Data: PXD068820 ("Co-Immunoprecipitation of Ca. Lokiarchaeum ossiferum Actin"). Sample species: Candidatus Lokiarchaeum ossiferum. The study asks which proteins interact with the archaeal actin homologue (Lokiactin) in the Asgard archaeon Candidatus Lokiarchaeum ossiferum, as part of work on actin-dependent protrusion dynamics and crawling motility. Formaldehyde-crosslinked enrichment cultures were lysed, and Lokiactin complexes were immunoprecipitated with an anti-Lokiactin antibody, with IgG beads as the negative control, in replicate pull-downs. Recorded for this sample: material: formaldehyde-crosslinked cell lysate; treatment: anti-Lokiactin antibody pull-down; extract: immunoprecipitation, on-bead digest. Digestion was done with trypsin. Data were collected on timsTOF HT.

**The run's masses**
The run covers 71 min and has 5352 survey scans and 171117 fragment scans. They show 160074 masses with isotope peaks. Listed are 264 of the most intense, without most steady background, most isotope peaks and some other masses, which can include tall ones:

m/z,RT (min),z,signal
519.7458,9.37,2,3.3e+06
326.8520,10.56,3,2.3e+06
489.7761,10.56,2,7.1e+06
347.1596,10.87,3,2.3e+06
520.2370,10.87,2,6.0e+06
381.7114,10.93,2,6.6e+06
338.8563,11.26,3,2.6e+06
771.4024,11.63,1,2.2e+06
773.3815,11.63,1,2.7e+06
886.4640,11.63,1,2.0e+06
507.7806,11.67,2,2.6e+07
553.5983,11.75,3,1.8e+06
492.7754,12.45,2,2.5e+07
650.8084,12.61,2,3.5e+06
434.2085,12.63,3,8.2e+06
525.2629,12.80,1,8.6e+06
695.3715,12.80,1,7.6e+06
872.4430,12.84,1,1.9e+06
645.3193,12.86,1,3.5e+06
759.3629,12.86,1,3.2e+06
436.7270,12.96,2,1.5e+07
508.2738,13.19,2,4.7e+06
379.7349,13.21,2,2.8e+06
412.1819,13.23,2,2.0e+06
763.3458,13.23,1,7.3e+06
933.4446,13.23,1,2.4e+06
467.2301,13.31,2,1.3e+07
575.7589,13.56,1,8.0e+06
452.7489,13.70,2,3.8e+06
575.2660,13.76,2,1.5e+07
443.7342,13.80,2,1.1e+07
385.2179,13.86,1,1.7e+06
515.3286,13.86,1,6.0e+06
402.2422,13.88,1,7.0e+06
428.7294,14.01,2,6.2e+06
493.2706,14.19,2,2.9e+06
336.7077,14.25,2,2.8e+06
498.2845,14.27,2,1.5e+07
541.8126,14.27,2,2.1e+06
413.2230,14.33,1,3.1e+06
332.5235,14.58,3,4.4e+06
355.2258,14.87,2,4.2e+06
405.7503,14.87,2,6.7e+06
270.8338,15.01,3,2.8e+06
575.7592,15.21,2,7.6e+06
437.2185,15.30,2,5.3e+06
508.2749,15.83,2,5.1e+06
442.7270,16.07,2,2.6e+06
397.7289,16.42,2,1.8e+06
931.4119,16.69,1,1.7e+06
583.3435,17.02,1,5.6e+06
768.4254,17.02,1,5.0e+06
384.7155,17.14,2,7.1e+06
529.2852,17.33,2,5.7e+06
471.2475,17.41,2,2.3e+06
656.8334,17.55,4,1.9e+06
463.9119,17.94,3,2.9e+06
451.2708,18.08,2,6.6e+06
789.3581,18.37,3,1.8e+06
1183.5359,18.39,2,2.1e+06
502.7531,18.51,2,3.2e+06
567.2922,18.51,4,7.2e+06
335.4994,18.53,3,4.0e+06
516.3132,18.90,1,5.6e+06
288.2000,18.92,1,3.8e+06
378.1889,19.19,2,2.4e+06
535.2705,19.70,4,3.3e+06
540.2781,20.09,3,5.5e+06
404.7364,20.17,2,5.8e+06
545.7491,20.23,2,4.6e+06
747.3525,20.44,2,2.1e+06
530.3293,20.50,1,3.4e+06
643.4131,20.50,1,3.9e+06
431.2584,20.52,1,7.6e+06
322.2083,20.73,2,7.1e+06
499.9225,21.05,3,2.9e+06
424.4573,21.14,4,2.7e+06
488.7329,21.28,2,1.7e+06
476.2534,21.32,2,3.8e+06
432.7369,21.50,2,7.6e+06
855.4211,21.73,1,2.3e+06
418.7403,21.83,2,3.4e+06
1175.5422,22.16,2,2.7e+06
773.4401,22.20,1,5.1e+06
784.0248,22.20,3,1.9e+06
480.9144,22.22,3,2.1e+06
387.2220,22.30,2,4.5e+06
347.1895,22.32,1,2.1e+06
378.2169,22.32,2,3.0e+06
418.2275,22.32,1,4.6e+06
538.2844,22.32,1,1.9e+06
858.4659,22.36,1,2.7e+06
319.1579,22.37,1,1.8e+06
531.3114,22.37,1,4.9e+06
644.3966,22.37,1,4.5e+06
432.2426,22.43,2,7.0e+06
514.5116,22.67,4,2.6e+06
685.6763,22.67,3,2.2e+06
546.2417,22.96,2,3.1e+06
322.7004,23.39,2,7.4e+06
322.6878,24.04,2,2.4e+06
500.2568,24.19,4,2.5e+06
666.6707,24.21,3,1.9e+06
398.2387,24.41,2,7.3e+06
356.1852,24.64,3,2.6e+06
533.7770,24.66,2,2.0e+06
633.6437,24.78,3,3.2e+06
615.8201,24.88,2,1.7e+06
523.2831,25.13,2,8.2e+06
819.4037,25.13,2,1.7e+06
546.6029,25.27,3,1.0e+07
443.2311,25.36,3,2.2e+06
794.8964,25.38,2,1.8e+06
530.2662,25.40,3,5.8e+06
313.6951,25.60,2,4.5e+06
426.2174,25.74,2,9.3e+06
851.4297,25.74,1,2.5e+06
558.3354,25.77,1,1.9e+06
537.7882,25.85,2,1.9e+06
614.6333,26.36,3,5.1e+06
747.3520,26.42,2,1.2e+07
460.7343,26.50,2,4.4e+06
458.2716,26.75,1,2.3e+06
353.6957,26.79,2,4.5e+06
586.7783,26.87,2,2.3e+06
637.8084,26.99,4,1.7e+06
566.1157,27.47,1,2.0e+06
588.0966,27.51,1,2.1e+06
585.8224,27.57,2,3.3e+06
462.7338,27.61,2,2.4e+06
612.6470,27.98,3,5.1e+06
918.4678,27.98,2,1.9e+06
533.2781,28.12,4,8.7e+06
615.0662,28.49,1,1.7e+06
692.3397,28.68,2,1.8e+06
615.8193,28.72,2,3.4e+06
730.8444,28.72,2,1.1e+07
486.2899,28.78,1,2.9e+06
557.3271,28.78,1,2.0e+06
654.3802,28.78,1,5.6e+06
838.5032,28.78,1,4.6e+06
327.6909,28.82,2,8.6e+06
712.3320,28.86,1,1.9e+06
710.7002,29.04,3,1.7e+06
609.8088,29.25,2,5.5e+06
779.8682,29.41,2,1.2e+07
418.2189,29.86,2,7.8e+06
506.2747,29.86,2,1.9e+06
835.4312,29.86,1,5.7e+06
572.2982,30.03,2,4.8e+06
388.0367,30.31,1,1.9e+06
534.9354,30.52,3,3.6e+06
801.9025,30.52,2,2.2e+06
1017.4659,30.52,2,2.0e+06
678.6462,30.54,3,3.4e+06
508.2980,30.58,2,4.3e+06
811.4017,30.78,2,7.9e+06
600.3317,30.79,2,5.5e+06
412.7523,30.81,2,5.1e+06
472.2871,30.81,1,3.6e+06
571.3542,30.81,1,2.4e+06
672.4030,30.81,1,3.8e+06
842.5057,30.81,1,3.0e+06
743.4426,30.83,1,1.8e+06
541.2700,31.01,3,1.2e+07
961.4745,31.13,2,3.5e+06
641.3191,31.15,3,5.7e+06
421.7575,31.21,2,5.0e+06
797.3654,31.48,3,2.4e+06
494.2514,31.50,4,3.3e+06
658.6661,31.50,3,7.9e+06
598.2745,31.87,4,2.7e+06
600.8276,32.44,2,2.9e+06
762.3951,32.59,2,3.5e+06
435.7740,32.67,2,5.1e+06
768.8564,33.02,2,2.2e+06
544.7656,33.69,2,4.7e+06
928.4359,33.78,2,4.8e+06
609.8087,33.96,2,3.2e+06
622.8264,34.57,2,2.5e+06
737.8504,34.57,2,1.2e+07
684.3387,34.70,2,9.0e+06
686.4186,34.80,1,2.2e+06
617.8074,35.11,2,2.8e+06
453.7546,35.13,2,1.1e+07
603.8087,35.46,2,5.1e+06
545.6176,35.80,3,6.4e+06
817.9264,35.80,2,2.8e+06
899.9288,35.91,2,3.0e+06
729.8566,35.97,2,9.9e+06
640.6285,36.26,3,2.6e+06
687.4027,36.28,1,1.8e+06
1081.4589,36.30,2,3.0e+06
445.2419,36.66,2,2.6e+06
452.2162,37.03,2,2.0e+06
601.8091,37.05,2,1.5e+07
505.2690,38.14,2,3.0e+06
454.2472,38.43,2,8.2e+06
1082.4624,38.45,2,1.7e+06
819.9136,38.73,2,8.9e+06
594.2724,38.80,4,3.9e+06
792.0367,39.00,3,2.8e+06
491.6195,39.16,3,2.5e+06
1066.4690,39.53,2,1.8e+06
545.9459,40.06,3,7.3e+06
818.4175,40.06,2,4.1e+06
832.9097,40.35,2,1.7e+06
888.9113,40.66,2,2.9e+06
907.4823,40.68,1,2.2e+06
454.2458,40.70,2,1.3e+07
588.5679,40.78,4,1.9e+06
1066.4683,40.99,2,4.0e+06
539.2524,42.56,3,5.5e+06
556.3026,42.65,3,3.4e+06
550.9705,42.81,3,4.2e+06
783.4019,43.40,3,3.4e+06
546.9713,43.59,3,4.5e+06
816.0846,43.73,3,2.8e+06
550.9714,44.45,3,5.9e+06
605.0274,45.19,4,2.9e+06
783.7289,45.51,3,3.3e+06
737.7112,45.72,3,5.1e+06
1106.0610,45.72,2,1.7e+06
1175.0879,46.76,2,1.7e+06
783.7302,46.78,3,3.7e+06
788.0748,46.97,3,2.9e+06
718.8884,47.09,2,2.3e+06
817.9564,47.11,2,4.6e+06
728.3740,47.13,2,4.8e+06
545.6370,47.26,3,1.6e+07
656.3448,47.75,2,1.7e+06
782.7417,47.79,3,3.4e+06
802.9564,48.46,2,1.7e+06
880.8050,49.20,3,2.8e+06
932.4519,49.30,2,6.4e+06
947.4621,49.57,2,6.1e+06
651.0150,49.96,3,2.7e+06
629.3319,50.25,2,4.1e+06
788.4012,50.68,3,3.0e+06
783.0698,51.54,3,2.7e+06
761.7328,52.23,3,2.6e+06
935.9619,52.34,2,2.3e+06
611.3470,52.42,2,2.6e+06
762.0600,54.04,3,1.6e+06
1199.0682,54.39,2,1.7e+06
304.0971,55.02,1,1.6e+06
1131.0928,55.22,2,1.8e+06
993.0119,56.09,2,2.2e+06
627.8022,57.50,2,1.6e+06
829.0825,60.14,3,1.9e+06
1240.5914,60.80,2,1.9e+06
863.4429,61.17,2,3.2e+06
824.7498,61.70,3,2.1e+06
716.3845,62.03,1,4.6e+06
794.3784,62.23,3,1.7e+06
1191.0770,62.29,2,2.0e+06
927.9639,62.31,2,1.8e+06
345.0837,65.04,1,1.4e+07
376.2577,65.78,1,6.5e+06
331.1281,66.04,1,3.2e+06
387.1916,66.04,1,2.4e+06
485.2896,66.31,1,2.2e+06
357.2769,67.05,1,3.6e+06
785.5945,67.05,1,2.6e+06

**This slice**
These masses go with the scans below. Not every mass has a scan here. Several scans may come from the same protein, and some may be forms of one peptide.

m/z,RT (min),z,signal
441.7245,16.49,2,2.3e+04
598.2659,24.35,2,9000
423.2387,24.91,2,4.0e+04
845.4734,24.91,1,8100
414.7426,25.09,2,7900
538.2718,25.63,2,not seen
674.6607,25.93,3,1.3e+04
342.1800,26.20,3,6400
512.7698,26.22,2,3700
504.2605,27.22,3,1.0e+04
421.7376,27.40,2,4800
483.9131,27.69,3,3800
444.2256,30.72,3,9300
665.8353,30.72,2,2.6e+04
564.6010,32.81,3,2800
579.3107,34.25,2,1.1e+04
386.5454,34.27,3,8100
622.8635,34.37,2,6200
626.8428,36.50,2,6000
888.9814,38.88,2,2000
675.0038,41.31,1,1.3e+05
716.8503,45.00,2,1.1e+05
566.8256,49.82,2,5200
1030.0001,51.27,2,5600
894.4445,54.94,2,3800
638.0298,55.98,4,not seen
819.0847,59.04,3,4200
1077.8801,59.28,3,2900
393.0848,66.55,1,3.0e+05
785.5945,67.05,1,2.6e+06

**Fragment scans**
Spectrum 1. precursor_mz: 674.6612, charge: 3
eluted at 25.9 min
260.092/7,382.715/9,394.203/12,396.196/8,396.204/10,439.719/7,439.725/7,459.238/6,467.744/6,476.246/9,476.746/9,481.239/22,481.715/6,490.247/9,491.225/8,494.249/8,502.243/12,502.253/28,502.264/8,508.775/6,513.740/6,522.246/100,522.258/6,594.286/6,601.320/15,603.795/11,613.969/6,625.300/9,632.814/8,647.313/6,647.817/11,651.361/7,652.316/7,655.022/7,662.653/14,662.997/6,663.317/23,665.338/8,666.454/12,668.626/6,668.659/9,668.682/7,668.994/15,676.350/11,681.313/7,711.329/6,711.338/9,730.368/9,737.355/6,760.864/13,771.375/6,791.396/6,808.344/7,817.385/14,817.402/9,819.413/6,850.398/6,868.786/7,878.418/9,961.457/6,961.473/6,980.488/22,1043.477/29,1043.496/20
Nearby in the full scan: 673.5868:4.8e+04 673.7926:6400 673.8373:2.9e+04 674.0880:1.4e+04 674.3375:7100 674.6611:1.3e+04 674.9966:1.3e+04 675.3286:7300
ID: HKPEGLESTPESEVPKEE
Match confidence: fairly high
Other candidates: none
Protein: HEAT repeat domain-containing protein (NEF87_001299, A0ABY6HRA4)
Explained peaks:
y4	502.25
y5	601.32
y6	730.37
y7	817.40
y9	1043.50
y9 2+	522.25
y13 2+	737.36
b7	791.40
b7 2+	396.20
b8 2+	439.72
b9 2+	490.25
b13 2+	711.33
b14 2+	760.86
y9-NH3 2+	513.74
b9-H2O	961.47
b9-H2O 2+	481.24
b11-H2O 2+	594.29
precursor-H2O 3+	668.66
precursor-NH3 3+	668.99

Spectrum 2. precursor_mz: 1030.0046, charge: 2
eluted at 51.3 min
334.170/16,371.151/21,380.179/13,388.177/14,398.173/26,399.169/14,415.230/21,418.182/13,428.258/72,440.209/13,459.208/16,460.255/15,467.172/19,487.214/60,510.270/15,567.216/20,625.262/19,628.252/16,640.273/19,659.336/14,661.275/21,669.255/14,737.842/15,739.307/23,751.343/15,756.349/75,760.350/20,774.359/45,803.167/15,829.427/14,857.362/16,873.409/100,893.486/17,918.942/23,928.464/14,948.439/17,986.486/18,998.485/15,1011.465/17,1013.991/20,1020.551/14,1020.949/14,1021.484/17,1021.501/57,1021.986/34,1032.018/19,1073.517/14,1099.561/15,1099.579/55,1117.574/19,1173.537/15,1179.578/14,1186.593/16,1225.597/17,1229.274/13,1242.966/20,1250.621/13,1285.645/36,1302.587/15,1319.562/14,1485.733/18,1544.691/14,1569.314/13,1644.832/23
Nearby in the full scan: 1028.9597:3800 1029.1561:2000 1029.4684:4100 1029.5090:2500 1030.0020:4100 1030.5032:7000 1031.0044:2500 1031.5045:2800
ID: DAAASASSLGELLNDESPGVR
Match confidence: fairly high
Other candidates: none
Protein: TIR domain-containing protein (NEF87_000500, A0ABY6HL17)
Explained peaks:
y4	428.26
y8	873.41
y9	986.49
y10	1099.58
y12	1285.65
y14	1485.73
b6	487.21
b8	661.28
b9	774.36
b12	1073.52
b13	1186.59
b16	1544.69
y19-NH3 2+	928.46
b5-H2O	398.17
b9-H2O	756.35
precursor-NH3 2+	1021.48
precursor-NH3 2+ iso1	1021.99

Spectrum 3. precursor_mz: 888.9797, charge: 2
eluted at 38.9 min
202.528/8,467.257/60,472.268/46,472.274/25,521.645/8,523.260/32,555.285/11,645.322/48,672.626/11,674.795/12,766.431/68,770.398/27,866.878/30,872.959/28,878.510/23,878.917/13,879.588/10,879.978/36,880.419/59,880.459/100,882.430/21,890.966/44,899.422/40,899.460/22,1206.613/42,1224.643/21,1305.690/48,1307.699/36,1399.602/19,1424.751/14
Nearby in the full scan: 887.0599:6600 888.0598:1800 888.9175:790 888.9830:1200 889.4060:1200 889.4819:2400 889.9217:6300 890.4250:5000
ID: unknown

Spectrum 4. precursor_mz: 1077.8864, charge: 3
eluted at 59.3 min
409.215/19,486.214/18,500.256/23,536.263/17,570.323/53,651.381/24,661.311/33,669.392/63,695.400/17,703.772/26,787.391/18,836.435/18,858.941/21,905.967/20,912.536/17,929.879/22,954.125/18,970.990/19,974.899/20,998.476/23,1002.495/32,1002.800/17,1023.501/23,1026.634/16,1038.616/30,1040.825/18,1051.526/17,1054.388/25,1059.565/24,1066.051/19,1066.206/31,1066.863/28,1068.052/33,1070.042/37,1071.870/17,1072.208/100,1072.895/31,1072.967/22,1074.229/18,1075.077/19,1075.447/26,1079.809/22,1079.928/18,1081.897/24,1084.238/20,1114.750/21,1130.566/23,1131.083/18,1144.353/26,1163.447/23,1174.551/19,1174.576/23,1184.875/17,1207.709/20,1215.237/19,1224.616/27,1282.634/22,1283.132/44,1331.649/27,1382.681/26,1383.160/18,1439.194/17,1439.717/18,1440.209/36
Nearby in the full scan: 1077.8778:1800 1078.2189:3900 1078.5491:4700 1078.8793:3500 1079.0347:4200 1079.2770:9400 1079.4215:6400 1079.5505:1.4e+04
ID: LLQNTVDTSTLDISTQAEATITQISDHTSK
Match confidence: low
Other candidates: none
Protein: Transcription regulator TrmB N-terminal domain-containing protein (NEF87_000448, A0ABY6HLH3), if the peptide is right
Explained peaks:
y7	787.39
y19 2+	1023.50
y21 2+	1130.57
y23 2+	1224.62
y25 2+	1331.65
y27 2+	1439.19
b5	570.32
b6	669.39
b6-H2O	651.38
b27-H2O 2+	1440.21
precursor-H2O 3+	1071.87
precursor-NH3 3+	1072.21

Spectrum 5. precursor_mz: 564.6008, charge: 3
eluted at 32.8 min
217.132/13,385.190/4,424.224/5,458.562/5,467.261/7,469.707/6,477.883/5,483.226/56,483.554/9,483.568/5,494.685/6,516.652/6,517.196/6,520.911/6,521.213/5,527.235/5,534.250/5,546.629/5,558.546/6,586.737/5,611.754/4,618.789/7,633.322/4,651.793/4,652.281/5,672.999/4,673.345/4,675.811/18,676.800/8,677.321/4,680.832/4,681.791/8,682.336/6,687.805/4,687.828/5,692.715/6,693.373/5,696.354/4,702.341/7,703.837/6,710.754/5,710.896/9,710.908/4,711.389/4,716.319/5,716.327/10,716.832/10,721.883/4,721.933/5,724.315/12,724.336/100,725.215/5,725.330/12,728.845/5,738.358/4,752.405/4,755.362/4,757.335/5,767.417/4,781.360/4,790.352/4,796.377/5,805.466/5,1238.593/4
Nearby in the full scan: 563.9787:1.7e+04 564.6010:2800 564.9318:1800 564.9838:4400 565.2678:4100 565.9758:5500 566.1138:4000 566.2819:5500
ID: IMPNSNYHC(+57.02)DLISK
Match confidence: low
Other candidates: none
Protein: Pyridinium-3,5-bisthiocarboxylic acid mononucleotide nickel insertion protein (NEF87_003659, A0ABY6HXU3), if the peptide is right
Explained peaks:
y10 2+	618.79
y11 2+	675.81
y12 2+	724.34
y12 3+	483.23

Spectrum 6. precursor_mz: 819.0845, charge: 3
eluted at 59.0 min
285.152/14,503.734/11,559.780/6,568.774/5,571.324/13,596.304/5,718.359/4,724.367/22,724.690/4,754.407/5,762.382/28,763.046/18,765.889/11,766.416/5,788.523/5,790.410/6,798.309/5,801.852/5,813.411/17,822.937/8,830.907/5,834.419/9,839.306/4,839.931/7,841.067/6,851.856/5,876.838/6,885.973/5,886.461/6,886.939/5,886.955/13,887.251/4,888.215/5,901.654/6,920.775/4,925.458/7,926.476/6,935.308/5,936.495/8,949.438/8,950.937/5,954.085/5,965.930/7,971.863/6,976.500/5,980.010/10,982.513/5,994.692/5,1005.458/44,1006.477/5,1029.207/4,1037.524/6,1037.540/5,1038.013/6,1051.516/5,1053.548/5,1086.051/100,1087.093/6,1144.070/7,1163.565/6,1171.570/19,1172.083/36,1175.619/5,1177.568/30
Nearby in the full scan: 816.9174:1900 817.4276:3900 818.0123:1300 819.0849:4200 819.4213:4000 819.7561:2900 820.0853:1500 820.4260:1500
ID: IGNPDSVEILVEALGDDNSDVRK
Match confidence: fairly high
Other candidates: none
Protein: HEAT repeat domain-containing protein (NEF87_001299, A0ABY6HRA4)
Explained peaks:
y9	1005.46
y10 2+	559.78
y14 2+	765.89
y16 2+	886.96
y17 2+	936.50
y18 2+	980.01
y19 2+	1037.52
y20 2+	1086.05
y20 3+	724.37
y21 3+	762.38
y22 2+	1171.57
b3	285.15
b9	925.46
precursor-NH3 3+	813.41

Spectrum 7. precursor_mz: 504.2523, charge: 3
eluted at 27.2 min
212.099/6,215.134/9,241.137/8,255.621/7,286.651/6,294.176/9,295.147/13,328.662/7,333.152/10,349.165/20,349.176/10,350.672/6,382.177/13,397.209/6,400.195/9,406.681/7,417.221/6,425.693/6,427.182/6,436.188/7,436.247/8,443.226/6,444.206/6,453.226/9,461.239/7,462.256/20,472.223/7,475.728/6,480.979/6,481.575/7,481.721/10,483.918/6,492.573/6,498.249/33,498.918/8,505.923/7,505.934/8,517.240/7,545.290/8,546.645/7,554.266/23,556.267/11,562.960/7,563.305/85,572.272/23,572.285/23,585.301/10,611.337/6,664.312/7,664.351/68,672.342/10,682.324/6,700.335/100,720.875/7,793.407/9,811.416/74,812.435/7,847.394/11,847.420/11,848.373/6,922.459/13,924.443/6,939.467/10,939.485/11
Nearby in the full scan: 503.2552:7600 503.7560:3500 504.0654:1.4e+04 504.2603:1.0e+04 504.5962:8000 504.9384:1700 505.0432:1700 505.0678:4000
ID: ERNATQFTTLSDK
Match confidence: high
Other candidates: none
Protein: Transcription regulator TrmB N-terminal domain-containing protein (NEF87_000448, A0ABY6HLH3)
Explained peaks:
y3	349.18
y4	462.26
y5	563.31
y6	664.35
y7	811.42
y8	939.49
b3	400.20
b5	572.29
b6	700.34
b6 2+	350.67
b7	847.39
y5-H2O	545.29
y7-H2O	793.41
y7-H2O 2+	397.21
y8-NH3	922.46
y8-H2O 2+	461.24
b3-H2O	382.18
b4-H2O	453.23
b5-H2O	554.27
b6-H2O	682.32
a6	672.34
precursor-H2O 3+	498.25

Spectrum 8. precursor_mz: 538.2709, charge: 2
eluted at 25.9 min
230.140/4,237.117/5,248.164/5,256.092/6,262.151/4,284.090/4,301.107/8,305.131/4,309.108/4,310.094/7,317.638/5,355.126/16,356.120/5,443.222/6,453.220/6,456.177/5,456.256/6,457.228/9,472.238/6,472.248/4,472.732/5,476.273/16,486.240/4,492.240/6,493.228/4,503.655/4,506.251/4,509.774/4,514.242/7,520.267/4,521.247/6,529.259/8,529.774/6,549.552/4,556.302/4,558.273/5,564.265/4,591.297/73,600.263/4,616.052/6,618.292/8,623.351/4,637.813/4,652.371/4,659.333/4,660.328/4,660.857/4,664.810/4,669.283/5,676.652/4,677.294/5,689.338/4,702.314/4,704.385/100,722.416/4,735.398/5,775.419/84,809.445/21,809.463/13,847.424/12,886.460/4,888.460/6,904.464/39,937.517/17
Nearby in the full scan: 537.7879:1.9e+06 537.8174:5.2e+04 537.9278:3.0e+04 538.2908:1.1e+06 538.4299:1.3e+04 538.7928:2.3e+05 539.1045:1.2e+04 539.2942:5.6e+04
ID: GNEALDEVTK
Match confidence: high
Other candidates: none
Protein: HEAT repeat domain-containing protein (NEF87_001299, A0ABY6HRA4)
Explained peaks:
y2	248.16
y4	476.27
y5	591.30
y6	704.39
y7	775.42
y8	904.46
b6	600.26
y8-H2O	886.46
b3-NH3	284.09
b4-NH3	355.13
precursor-H2O 2+	529.26
int(LDEV)	457.23

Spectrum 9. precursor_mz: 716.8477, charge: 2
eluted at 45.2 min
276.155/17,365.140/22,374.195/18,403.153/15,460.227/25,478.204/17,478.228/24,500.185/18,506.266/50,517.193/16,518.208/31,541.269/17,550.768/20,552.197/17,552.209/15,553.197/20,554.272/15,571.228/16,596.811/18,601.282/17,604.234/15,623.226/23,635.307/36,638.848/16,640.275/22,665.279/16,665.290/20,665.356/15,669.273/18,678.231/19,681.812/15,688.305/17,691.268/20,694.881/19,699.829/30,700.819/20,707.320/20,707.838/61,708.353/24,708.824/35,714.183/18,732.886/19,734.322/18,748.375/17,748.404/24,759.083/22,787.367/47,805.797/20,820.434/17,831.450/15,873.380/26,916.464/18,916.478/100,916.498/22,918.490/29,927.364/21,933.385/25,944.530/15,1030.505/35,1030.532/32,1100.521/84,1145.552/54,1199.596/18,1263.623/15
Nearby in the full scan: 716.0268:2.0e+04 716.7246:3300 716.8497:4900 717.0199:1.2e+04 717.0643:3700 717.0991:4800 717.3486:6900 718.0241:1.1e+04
ID: WTDNPALEMVEK
Match confidence: high
Other candidates: none
Protein: SDR family oxidoreductase (NEF87_001311, A0ABY6HND7)
Explained peaks:
y2	276.16
y4	506.27
y5	635.31
y6	748.40
y8	916.48
y9	1030.53
y10	1145.55
b3	403.15
b4-NH3	500.19
precursor-H2O 2+	707.84

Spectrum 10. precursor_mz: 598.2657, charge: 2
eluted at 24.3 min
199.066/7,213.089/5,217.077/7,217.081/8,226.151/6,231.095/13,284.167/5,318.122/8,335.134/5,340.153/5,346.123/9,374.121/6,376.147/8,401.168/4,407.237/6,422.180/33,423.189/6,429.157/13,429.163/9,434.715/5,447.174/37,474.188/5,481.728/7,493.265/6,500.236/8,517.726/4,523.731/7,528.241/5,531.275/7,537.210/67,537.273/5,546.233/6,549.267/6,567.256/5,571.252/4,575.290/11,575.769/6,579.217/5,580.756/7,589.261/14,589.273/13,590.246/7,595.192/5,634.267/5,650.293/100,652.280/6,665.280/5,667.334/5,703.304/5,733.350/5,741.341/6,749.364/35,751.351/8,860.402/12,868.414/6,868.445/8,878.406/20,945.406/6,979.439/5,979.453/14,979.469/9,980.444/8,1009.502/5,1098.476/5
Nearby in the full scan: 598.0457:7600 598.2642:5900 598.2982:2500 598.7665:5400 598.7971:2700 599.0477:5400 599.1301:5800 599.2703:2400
ID: TDTEVLDSC(+57.02)R
Match confidence: high
Other candidates: none
Protein: CTCHY-type domain-containing protein (NEF87_002487, A0ABY6HRR0)
Explained peaks:
y3	422.18
y4	537.21
y5	650.29
y6	749.36
y7	878.41
y8	979.45
b2	217.08
b4	447.17
y2-NH3	318.12
y7-H2O	860.40
b4-H2O	429.16
precursor-H2O 2+	589.26
int(DTE)	346.12

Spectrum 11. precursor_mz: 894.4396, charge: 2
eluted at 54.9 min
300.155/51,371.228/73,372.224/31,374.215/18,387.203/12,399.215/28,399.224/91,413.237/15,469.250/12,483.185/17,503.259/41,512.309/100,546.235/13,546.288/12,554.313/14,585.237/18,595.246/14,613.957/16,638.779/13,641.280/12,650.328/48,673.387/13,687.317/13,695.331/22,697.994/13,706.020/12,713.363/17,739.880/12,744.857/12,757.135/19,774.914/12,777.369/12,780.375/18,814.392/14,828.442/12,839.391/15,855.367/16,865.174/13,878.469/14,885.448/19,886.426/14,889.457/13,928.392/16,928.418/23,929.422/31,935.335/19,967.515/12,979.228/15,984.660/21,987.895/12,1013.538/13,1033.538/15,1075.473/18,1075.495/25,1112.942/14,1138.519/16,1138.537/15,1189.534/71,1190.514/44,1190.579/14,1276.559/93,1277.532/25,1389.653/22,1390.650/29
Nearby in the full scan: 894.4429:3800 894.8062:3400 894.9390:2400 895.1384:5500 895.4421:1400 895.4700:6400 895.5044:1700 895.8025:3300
ID: IDAVISNFDYFEQAR
Match confidence: high
Other candidates: none
Protein: SDR family oxidoreductase (NEF87_001311, A0ABY6HND7)
Explained peaks:
y3	374.22
y4	503.26
y5	650.33
y7	928.42
y8	1075.50
y9	1189.53
y10	1276.56
y10 2+	638.78
y11	1389.65
y11 2+	695.33
y12 2+	744.86
y13 2+	780.38
b3	300.16
b4	399.22
b5	512.31
b10	1138.54
a4	371.23
y11 iso1	1390.65

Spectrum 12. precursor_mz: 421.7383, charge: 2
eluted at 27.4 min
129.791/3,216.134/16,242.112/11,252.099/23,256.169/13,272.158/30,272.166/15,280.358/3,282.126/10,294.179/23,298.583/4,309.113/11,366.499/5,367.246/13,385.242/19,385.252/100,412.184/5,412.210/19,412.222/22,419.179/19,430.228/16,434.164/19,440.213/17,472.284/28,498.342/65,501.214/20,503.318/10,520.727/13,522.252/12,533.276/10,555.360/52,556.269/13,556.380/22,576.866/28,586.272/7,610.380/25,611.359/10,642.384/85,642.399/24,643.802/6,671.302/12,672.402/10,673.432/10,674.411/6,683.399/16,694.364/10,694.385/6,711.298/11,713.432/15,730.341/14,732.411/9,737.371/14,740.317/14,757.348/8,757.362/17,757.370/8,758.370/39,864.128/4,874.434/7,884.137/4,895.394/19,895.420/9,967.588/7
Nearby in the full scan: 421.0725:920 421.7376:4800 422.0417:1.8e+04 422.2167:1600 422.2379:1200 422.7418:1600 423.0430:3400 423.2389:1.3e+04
ID: EASGIIPR
Match confidence: high
Other candidates: none
Protein: Transcription regulator TrmB N-terminal domain-containing protein (NEF87_000448, A0ABY6HLH3)
Explained peaks:
y2	272.17
y3	385.25
y4	498.34
y5	555.36
y6	642.40
y7	713.43
y3-H2O	367.25
b5-H2O	440.21

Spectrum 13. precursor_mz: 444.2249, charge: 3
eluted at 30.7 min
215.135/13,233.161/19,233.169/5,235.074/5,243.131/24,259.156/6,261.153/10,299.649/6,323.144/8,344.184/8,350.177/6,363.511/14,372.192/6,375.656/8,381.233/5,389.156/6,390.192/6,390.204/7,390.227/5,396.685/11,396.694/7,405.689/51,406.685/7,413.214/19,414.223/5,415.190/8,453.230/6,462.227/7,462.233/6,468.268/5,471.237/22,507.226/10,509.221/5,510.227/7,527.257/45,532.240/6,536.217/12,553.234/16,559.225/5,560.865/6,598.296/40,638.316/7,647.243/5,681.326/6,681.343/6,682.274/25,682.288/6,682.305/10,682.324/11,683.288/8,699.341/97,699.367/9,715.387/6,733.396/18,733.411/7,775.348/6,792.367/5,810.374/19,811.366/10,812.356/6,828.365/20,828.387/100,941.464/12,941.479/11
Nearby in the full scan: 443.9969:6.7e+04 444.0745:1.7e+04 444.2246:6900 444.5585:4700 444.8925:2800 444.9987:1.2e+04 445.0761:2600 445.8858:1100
ID: EIFLETANHEK
Match confidence: high
Other candidates: none
Protein: Ferritin-like diiron domain-containing protein (NEF87_002171, A0ABY6HTK6)
Explained peaks:
y3	413.21
y4	527.26
y5	598.30
y5 2+	299.65
y6	699.34
y6 2+	350.18
y7	828.39
y8	941.46
y8 2+	471.24
b2	243.13
b3	390.20
y4-NH3	510.23
y6-H2O	681.33
y6-NH3	682.32
y7-H2O	810.37
y7-NH3	811.37
y7-H2O 2+	405.69
y8-H2O 2+	462.23
b3-H2O	372.19
a2	215.14
int(ANH)	323.14
int(LET)	344.18

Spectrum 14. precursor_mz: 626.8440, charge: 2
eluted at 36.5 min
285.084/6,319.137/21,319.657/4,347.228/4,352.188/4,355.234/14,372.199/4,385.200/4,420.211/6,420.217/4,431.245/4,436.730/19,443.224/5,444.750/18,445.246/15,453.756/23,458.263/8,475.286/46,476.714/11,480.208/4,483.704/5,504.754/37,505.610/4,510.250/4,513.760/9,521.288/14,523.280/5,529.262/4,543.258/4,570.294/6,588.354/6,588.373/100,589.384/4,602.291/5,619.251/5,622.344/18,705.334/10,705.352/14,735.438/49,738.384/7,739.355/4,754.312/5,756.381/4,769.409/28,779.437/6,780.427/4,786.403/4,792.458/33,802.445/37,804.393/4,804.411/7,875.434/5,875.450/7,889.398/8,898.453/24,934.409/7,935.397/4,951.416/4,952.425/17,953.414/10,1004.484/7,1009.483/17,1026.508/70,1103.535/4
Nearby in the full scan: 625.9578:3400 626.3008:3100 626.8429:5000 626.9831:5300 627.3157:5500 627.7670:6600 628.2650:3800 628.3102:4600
ID: LIQEFTTSVSK
Match confidence: high
Other candidates: none
Protein: Transcription regulator TrmB N-terminal domain-containing protein (NEF87_000448, A0ABY6HLH3)
Explained peaks:
y5	521.29
y6	622.34
y7	769.41
y8	898.45
y9	1026.51
y9 2+	513.76
y10 2+	570.29
b3	355.23
y9-NH3	1009.48
y9-H2O 2+	504.75

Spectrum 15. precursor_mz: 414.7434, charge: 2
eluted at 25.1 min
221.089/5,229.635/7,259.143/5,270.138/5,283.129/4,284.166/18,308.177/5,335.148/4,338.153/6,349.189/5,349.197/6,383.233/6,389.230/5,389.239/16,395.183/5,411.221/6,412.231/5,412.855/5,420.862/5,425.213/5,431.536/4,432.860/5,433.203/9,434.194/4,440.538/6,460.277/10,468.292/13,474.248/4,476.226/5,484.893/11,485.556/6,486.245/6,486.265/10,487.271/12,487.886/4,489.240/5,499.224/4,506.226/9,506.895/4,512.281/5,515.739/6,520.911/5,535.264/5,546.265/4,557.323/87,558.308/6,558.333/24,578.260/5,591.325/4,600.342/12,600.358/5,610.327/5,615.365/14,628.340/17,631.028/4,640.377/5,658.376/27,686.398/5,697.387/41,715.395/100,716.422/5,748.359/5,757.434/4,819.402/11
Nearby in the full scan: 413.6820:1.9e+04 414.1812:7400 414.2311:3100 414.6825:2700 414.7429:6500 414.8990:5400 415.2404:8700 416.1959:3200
ID: IGTPAIEK
Match confidence: high
Other candidates: none
Protein: HEAT repeat domain-containing protein (NEF87_001299, A0ABY6HRA4)
Explained peaks:
y3	389.24
y4	460.28
y5	557.32
y6	658.38
y7	715.40
y7-H2O	697.39
y7-H2O 2+	349.20
int(PAIE)	411.22

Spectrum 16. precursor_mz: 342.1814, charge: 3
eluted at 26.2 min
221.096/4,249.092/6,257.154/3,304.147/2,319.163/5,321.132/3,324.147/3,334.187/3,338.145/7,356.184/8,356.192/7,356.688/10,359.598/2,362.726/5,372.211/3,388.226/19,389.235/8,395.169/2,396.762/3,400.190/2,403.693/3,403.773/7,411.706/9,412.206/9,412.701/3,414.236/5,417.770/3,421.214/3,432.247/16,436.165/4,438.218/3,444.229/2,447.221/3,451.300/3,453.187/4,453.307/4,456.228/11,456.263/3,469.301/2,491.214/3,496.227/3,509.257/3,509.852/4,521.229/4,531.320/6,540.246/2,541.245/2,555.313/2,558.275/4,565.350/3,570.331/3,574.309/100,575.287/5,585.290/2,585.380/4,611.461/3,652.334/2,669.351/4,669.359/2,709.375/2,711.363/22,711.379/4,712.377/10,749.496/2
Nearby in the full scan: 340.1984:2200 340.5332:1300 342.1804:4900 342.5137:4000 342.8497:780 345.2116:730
ID: LAEHWNVR
Match confidence: high
Other candidates: none
Protein: HEAT repeat domain-containing protein (NEF87_001299, A0ABY6HRA4)
Explained peaks:
y3	388.23
y4	574.31
y5	711.36
y5 2+	356.18
y7 2+	456.23
b5 2+	319.16
y6-H2O 2+	411.71
y7-H2O 2+	447.22
int(AEH)	338.15
int(EHW)	453.19
y6-H2O 2+ iso1	412.21

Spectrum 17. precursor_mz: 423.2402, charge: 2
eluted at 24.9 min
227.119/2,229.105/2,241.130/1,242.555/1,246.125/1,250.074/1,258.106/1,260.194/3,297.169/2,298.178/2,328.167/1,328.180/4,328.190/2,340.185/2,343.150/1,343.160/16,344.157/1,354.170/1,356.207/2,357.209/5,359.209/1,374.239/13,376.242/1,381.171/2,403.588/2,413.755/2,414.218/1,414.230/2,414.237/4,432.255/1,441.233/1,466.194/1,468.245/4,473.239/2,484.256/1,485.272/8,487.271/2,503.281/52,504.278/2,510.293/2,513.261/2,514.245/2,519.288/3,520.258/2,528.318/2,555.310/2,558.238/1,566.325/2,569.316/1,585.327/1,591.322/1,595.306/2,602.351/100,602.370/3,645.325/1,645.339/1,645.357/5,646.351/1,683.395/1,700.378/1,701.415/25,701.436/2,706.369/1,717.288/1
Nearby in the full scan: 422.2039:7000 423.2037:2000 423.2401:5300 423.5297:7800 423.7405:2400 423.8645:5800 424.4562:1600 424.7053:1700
ID: GSVVENLK
Match confidence: high
Other candidates: none
Protein: Ferritin-like diiron domain-containing protein (NEF87_002171, A0ABY6HTK6)
Explained peaks:
y2	260.19
y3	374.24
y4	503.28
y5	602.35
y6	701.42
y3-NH3	357.21
y4-H2O	485.27
y5-NH3	585.33
precursor-H2O 2+	414.24
int(VEN)	343.16

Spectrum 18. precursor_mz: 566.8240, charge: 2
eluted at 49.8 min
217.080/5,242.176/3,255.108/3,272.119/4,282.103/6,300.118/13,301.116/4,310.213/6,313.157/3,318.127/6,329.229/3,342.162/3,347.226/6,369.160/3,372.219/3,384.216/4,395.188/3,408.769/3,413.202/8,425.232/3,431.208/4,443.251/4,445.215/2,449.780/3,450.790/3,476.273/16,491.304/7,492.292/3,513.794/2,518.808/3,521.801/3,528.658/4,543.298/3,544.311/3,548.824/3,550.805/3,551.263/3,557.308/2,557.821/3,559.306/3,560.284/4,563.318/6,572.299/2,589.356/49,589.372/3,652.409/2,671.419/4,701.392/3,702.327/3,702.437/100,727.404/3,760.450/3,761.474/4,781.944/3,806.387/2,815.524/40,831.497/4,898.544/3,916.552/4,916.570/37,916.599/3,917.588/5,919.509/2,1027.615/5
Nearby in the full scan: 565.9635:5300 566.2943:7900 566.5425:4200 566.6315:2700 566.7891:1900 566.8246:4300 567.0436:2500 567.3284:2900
ID: DTTLLIESLK
Match confidence: high
Other candidates: none
Protein: Transcription regulator TrmB N-terminal domain-containing protein (NEF87_000448, A0ABY6HLH3)
Explained peaks:
y3	347.23
y4	476.27
y5	589.36
y6	702.44
y7	815.52
y8	916.57
b2	217.08
b3	318.13
b4	431.21
y8-H2O	898.54
y8-H2O 2+	449.78
b3-H2O	300.12
b4-H2O	413.20
precursor-H2O 2+	557.82
int(LIES)	443.25

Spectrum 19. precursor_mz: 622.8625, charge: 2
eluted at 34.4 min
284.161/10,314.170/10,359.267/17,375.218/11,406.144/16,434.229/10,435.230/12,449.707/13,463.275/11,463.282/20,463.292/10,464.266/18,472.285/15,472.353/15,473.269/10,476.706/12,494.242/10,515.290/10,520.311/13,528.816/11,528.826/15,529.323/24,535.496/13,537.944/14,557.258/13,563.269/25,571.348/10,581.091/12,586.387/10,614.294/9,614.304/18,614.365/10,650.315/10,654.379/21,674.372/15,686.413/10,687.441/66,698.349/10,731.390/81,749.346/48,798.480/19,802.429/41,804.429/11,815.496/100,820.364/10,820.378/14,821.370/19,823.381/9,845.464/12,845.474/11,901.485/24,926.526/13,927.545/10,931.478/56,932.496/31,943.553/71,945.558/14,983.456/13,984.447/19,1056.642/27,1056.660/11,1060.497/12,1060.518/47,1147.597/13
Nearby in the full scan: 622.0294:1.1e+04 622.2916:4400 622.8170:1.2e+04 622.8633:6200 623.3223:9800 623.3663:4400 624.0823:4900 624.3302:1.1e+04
ID: STIQQTNIVLK
Match confidence: high
Other candidates: none
Protein: Transcription regulator TrmB N-terminal domain-containing protein (NEF87_000448, A0ABY6HLH3)
Explained peaks:
y3	359.27
y4	472.35
y5	586.39
y6	687.44
y7	815.50
y8	943.55
y8 2+	472.29
y9	1056.64
y9 2+	528.83
y7-NH3	798.48
y8-NH3	926.53
y8-H2O 2+	463.28
y9-NH3 2+	520.31
b3-H2O	284.16

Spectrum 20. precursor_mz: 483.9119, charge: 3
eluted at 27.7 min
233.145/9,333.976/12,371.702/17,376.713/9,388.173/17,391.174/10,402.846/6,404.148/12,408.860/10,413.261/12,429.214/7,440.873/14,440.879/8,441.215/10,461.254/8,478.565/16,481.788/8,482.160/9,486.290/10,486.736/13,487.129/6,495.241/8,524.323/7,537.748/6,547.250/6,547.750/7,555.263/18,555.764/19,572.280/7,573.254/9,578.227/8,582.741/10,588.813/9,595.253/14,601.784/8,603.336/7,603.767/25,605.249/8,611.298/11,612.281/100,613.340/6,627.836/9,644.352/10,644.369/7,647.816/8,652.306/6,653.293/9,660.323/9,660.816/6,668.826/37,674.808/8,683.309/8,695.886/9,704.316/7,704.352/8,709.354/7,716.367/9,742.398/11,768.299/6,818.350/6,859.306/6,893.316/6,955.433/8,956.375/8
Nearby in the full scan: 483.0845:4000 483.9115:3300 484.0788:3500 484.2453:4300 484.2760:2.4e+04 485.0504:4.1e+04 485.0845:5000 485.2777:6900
ID: LLNHDDYTFRR
Match confidence: high
Other candidates: none
Protein: HEAT repeat domain-containing protein (NEF87_001299, A0ABY6HRA4)
Explained peaks:
y5	742.40
y5 2+	371.70
y6 2+	429.21
y7 2+	486.74
y8 2+	555.26
y9 2+	612.28
y10 2+	668.83
y9-NH3 2+	603.77
y10-NH3 2+	660.32
b4-NH3	461.25
b8-NH3	955.43
int(NHDD)	482.16
y8 2+ iso1	555.76

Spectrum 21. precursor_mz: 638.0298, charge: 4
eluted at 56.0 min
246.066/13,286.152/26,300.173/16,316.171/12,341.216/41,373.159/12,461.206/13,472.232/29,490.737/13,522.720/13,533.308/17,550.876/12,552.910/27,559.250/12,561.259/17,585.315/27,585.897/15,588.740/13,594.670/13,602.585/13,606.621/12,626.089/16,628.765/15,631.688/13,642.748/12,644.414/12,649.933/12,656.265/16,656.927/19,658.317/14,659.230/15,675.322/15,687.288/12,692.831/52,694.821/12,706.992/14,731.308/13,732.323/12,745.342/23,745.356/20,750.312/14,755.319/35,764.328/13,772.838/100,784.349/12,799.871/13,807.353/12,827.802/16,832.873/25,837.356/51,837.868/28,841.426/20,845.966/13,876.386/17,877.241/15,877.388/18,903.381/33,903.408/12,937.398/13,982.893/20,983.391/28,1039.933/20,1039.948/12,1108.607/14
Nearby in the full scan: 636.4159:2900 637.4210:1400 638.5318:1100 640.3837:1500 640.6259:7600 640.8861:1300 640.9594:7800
ID: VWWLC(+57.02)MEC(+57.02)GYWHYAEHPPK
Match confidence: high
Other candidates: none
Protein: Ferritin-like diiron domain-containing protein (NEF87_002171, A0ABY6HTK6)
Explained peaks:
y3	341.22
y7	841.43
y11 2+	692.83
y12 2+	772.84
y13 2+	837.36
y15 2+	982.89
y17 3+	755.32
b2	286.15
b3	472.23
b4	585.32
b5	745.36
b6	876.39
y12-NH3 2+	764.33
b6 iso1	877.39
y15 2+ iso1	983.39

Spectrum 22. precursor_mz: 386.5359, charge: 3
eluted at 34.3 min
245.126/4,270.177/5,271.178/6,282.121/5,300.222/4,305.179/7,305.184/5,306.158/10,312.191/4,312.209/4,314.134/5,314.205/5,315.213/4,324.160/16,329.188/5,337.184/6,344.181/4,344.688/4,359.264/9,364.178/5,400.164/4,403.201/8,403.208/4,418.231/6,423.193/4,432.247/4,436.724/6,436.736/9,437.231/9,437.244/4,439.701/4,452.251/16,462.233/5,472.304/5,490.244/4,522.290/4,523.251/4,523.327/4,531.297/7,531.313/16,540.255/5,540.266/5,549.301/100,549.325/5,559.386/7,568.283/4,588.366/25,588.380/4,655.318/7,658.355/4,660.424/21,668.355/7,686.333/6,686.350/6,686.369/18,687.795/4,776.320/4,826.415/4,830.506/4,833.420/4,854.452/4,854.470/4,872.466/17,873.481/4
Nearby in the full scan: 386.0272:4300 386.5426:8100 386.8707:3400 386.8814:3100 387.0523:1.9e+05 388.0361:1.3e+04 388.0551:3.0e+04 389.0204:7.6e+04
ID: DGLSVHPFSAK
Match confidence: high
Other candidates: none
Protein: Pyridinium-3,5-bisthiocarboxylic acid mononucleotide nickel insertion protein (NEF87_003659, A0ABY6HXU3)
Explained peaks:
y3	305.18
y4	452.25
y5	549.30
y6	686.37
y8	872.47
y8 2+	436.74
y9 3+	329.19
y5-H2O	531.30
y6-H2O	668.36
y8-H2O	854.45
int(PFSA)	403.20

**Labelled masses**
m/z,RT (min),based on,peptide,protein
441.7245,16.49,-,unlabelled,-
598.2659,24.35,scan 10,TDTEVLDSC(+57.02)R,CTCHY-type domain-containing protein (A0ABY6HRR0)
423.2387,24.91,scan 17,GSVVENLK,Ferritin-like diiron domain-containing protein (A0ABY6HTK6)
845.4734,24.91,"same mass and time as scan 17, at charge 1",GSVVENLK,Ferritin-like diiron domain-containing protein (A0ABY6HTK6)
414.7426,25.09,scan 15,IGTPAIEK,HEAT repeat domain-containing protein (A0ABY6HRA4)
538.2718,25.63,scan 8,GNEALDEVTK,HEAT repeat domain-containing protein (A0ABY6HRA4)
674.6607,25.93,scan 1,HKPEGLESTPESEVPKEE,HEAT repeat domain-containing protein (A0ABY6HRA4)
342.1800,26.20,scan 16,LAEHWNVR,HEAT repeat domain-containing protein (A0ABY6HRA4)
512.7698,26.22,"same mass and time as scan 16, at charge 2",LAEHWNVR,HEAT repeat domain-containing protein (A0ABY6HRA4)
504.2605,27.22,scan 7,ERNATQFTTLSDK,Transcription regulator TrmB N-terminal domain-containing protein (A0ABY6HLH3)
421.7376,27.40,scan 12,EASGIIPR,Transcription regulator TrmB N-terminal domain-containing protein (A0ABY6HLH3)
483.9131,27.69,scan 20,LLNHDDYTFRR,HEAT repeat domain-containing protein (A0ABY6HRA4)
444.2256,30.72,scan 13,EIFLETANHEK,Ferritin-like diiron domain-containing protein (A0ABY6HTK6)
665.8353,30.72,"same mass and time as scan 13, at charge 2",EIFLETANHEK,Ferritin-like diiron domain-containing protein (A0ABY6HTK6)
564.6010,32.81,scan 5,IMPNSNYHC(+57.02)DLISK (uncertain),"Pyridinium-3,5-bisthiocarboxylic acid mononucleotide nickel insertion protein (A0ABY6HXU3), if the peptide is right"
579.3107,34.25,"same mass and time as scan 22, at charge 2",DGLSVHPFSAK,"Pyridinium-3,5-bisthiocarboxylic acid mononucleotide nickel insertion protein (A0ABY6HXU3)"
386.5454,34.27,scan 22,DGLSVHPFSAK,"Pyridinium-3,5-bisthiocarboxylic acid mononucleotide nickel insertion protein (A0ABY6HXU3)"
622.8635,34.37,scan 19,STIQQTNIVLK,Transcription regulator TrmB N-terminal domain-containing protein (A0ABY6HLH3)
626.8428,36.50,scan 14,LIQEFTTSVSK,Transcription regulator TrmB N-terminal domain-containing protein (A0ABY6HLH3)
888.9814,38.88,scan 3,unlabelled,-
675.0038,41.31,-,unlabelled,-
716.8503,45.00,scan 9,WTDNPALEMVEK,SDR family oxidoreductase (A0ABY6HND7)
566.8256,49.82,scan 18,DTTLLIESLK,Transcription regulator TrmB N-terminal domain-containing protein (A0ABY6HLH3)
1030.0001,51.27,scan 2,DAAASASSLGELLNDESPGVR,TIR domain-containing protein (A0ABY6HL17)
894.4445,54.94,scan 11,IDAVISNFDYFEQAR,SDR family oxidoreductase (A0ABY6HND7)
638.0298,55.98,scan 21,VWWLC(+57.02)MEC(+57.02)GYWHYAEHPPK,Ferritin-like diiron domain-containing protein (A0ABY6HTK6)
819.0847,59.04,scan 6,IGNPDSVEILVEALGDDNSDVRK,HEAT repeat domain-containing protein (A0ABY6HRA4)
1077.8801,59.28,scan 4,LLQNTVDTSTLDISTQAEATITQISDHTSK (uncertain),"Transcription regulator TrmB N-terminal domain-containing protein (A0ABY6HLH3), if the peptide is right"
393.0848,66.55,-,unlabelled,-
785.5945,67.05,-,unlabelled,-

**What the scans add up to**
- Scans 1, 6, 8, 15, 16 and 20: 6 peptides of HEAT repeat domain-containing protein (NEF87_001299, A0ABY6HRA4). These scans cover residues 37-57, 66-88, 187-202 and 242-259 of its 259 residues.
- Scans 7, 12, 14, 18 and 19: 5 peptides of Transcription regulator TrmB N-terminal domain-containing protein (NEF87_000448, A0ABY6HLH3). These scans cover residues 105-112, 318-328, 337-346, 492-502 and 685-697 of its 1018 residues. Scan 4 may belong here too.
- Scans 9 and 11: 2 peptides of SDR family oxidoreductase (NEF87_001311, A0ABY6HND7). These scans cover residues 93-104 and 112-126 of its 285 residues.
- Scans 13, 17 and 21: 3 peptides of Ferritin-like diiron domain-containing protein (NEF87_002171, A0ABY6HTK6). These scans cover residues 56-66, 102-109 and 175-193 of its 213 residues.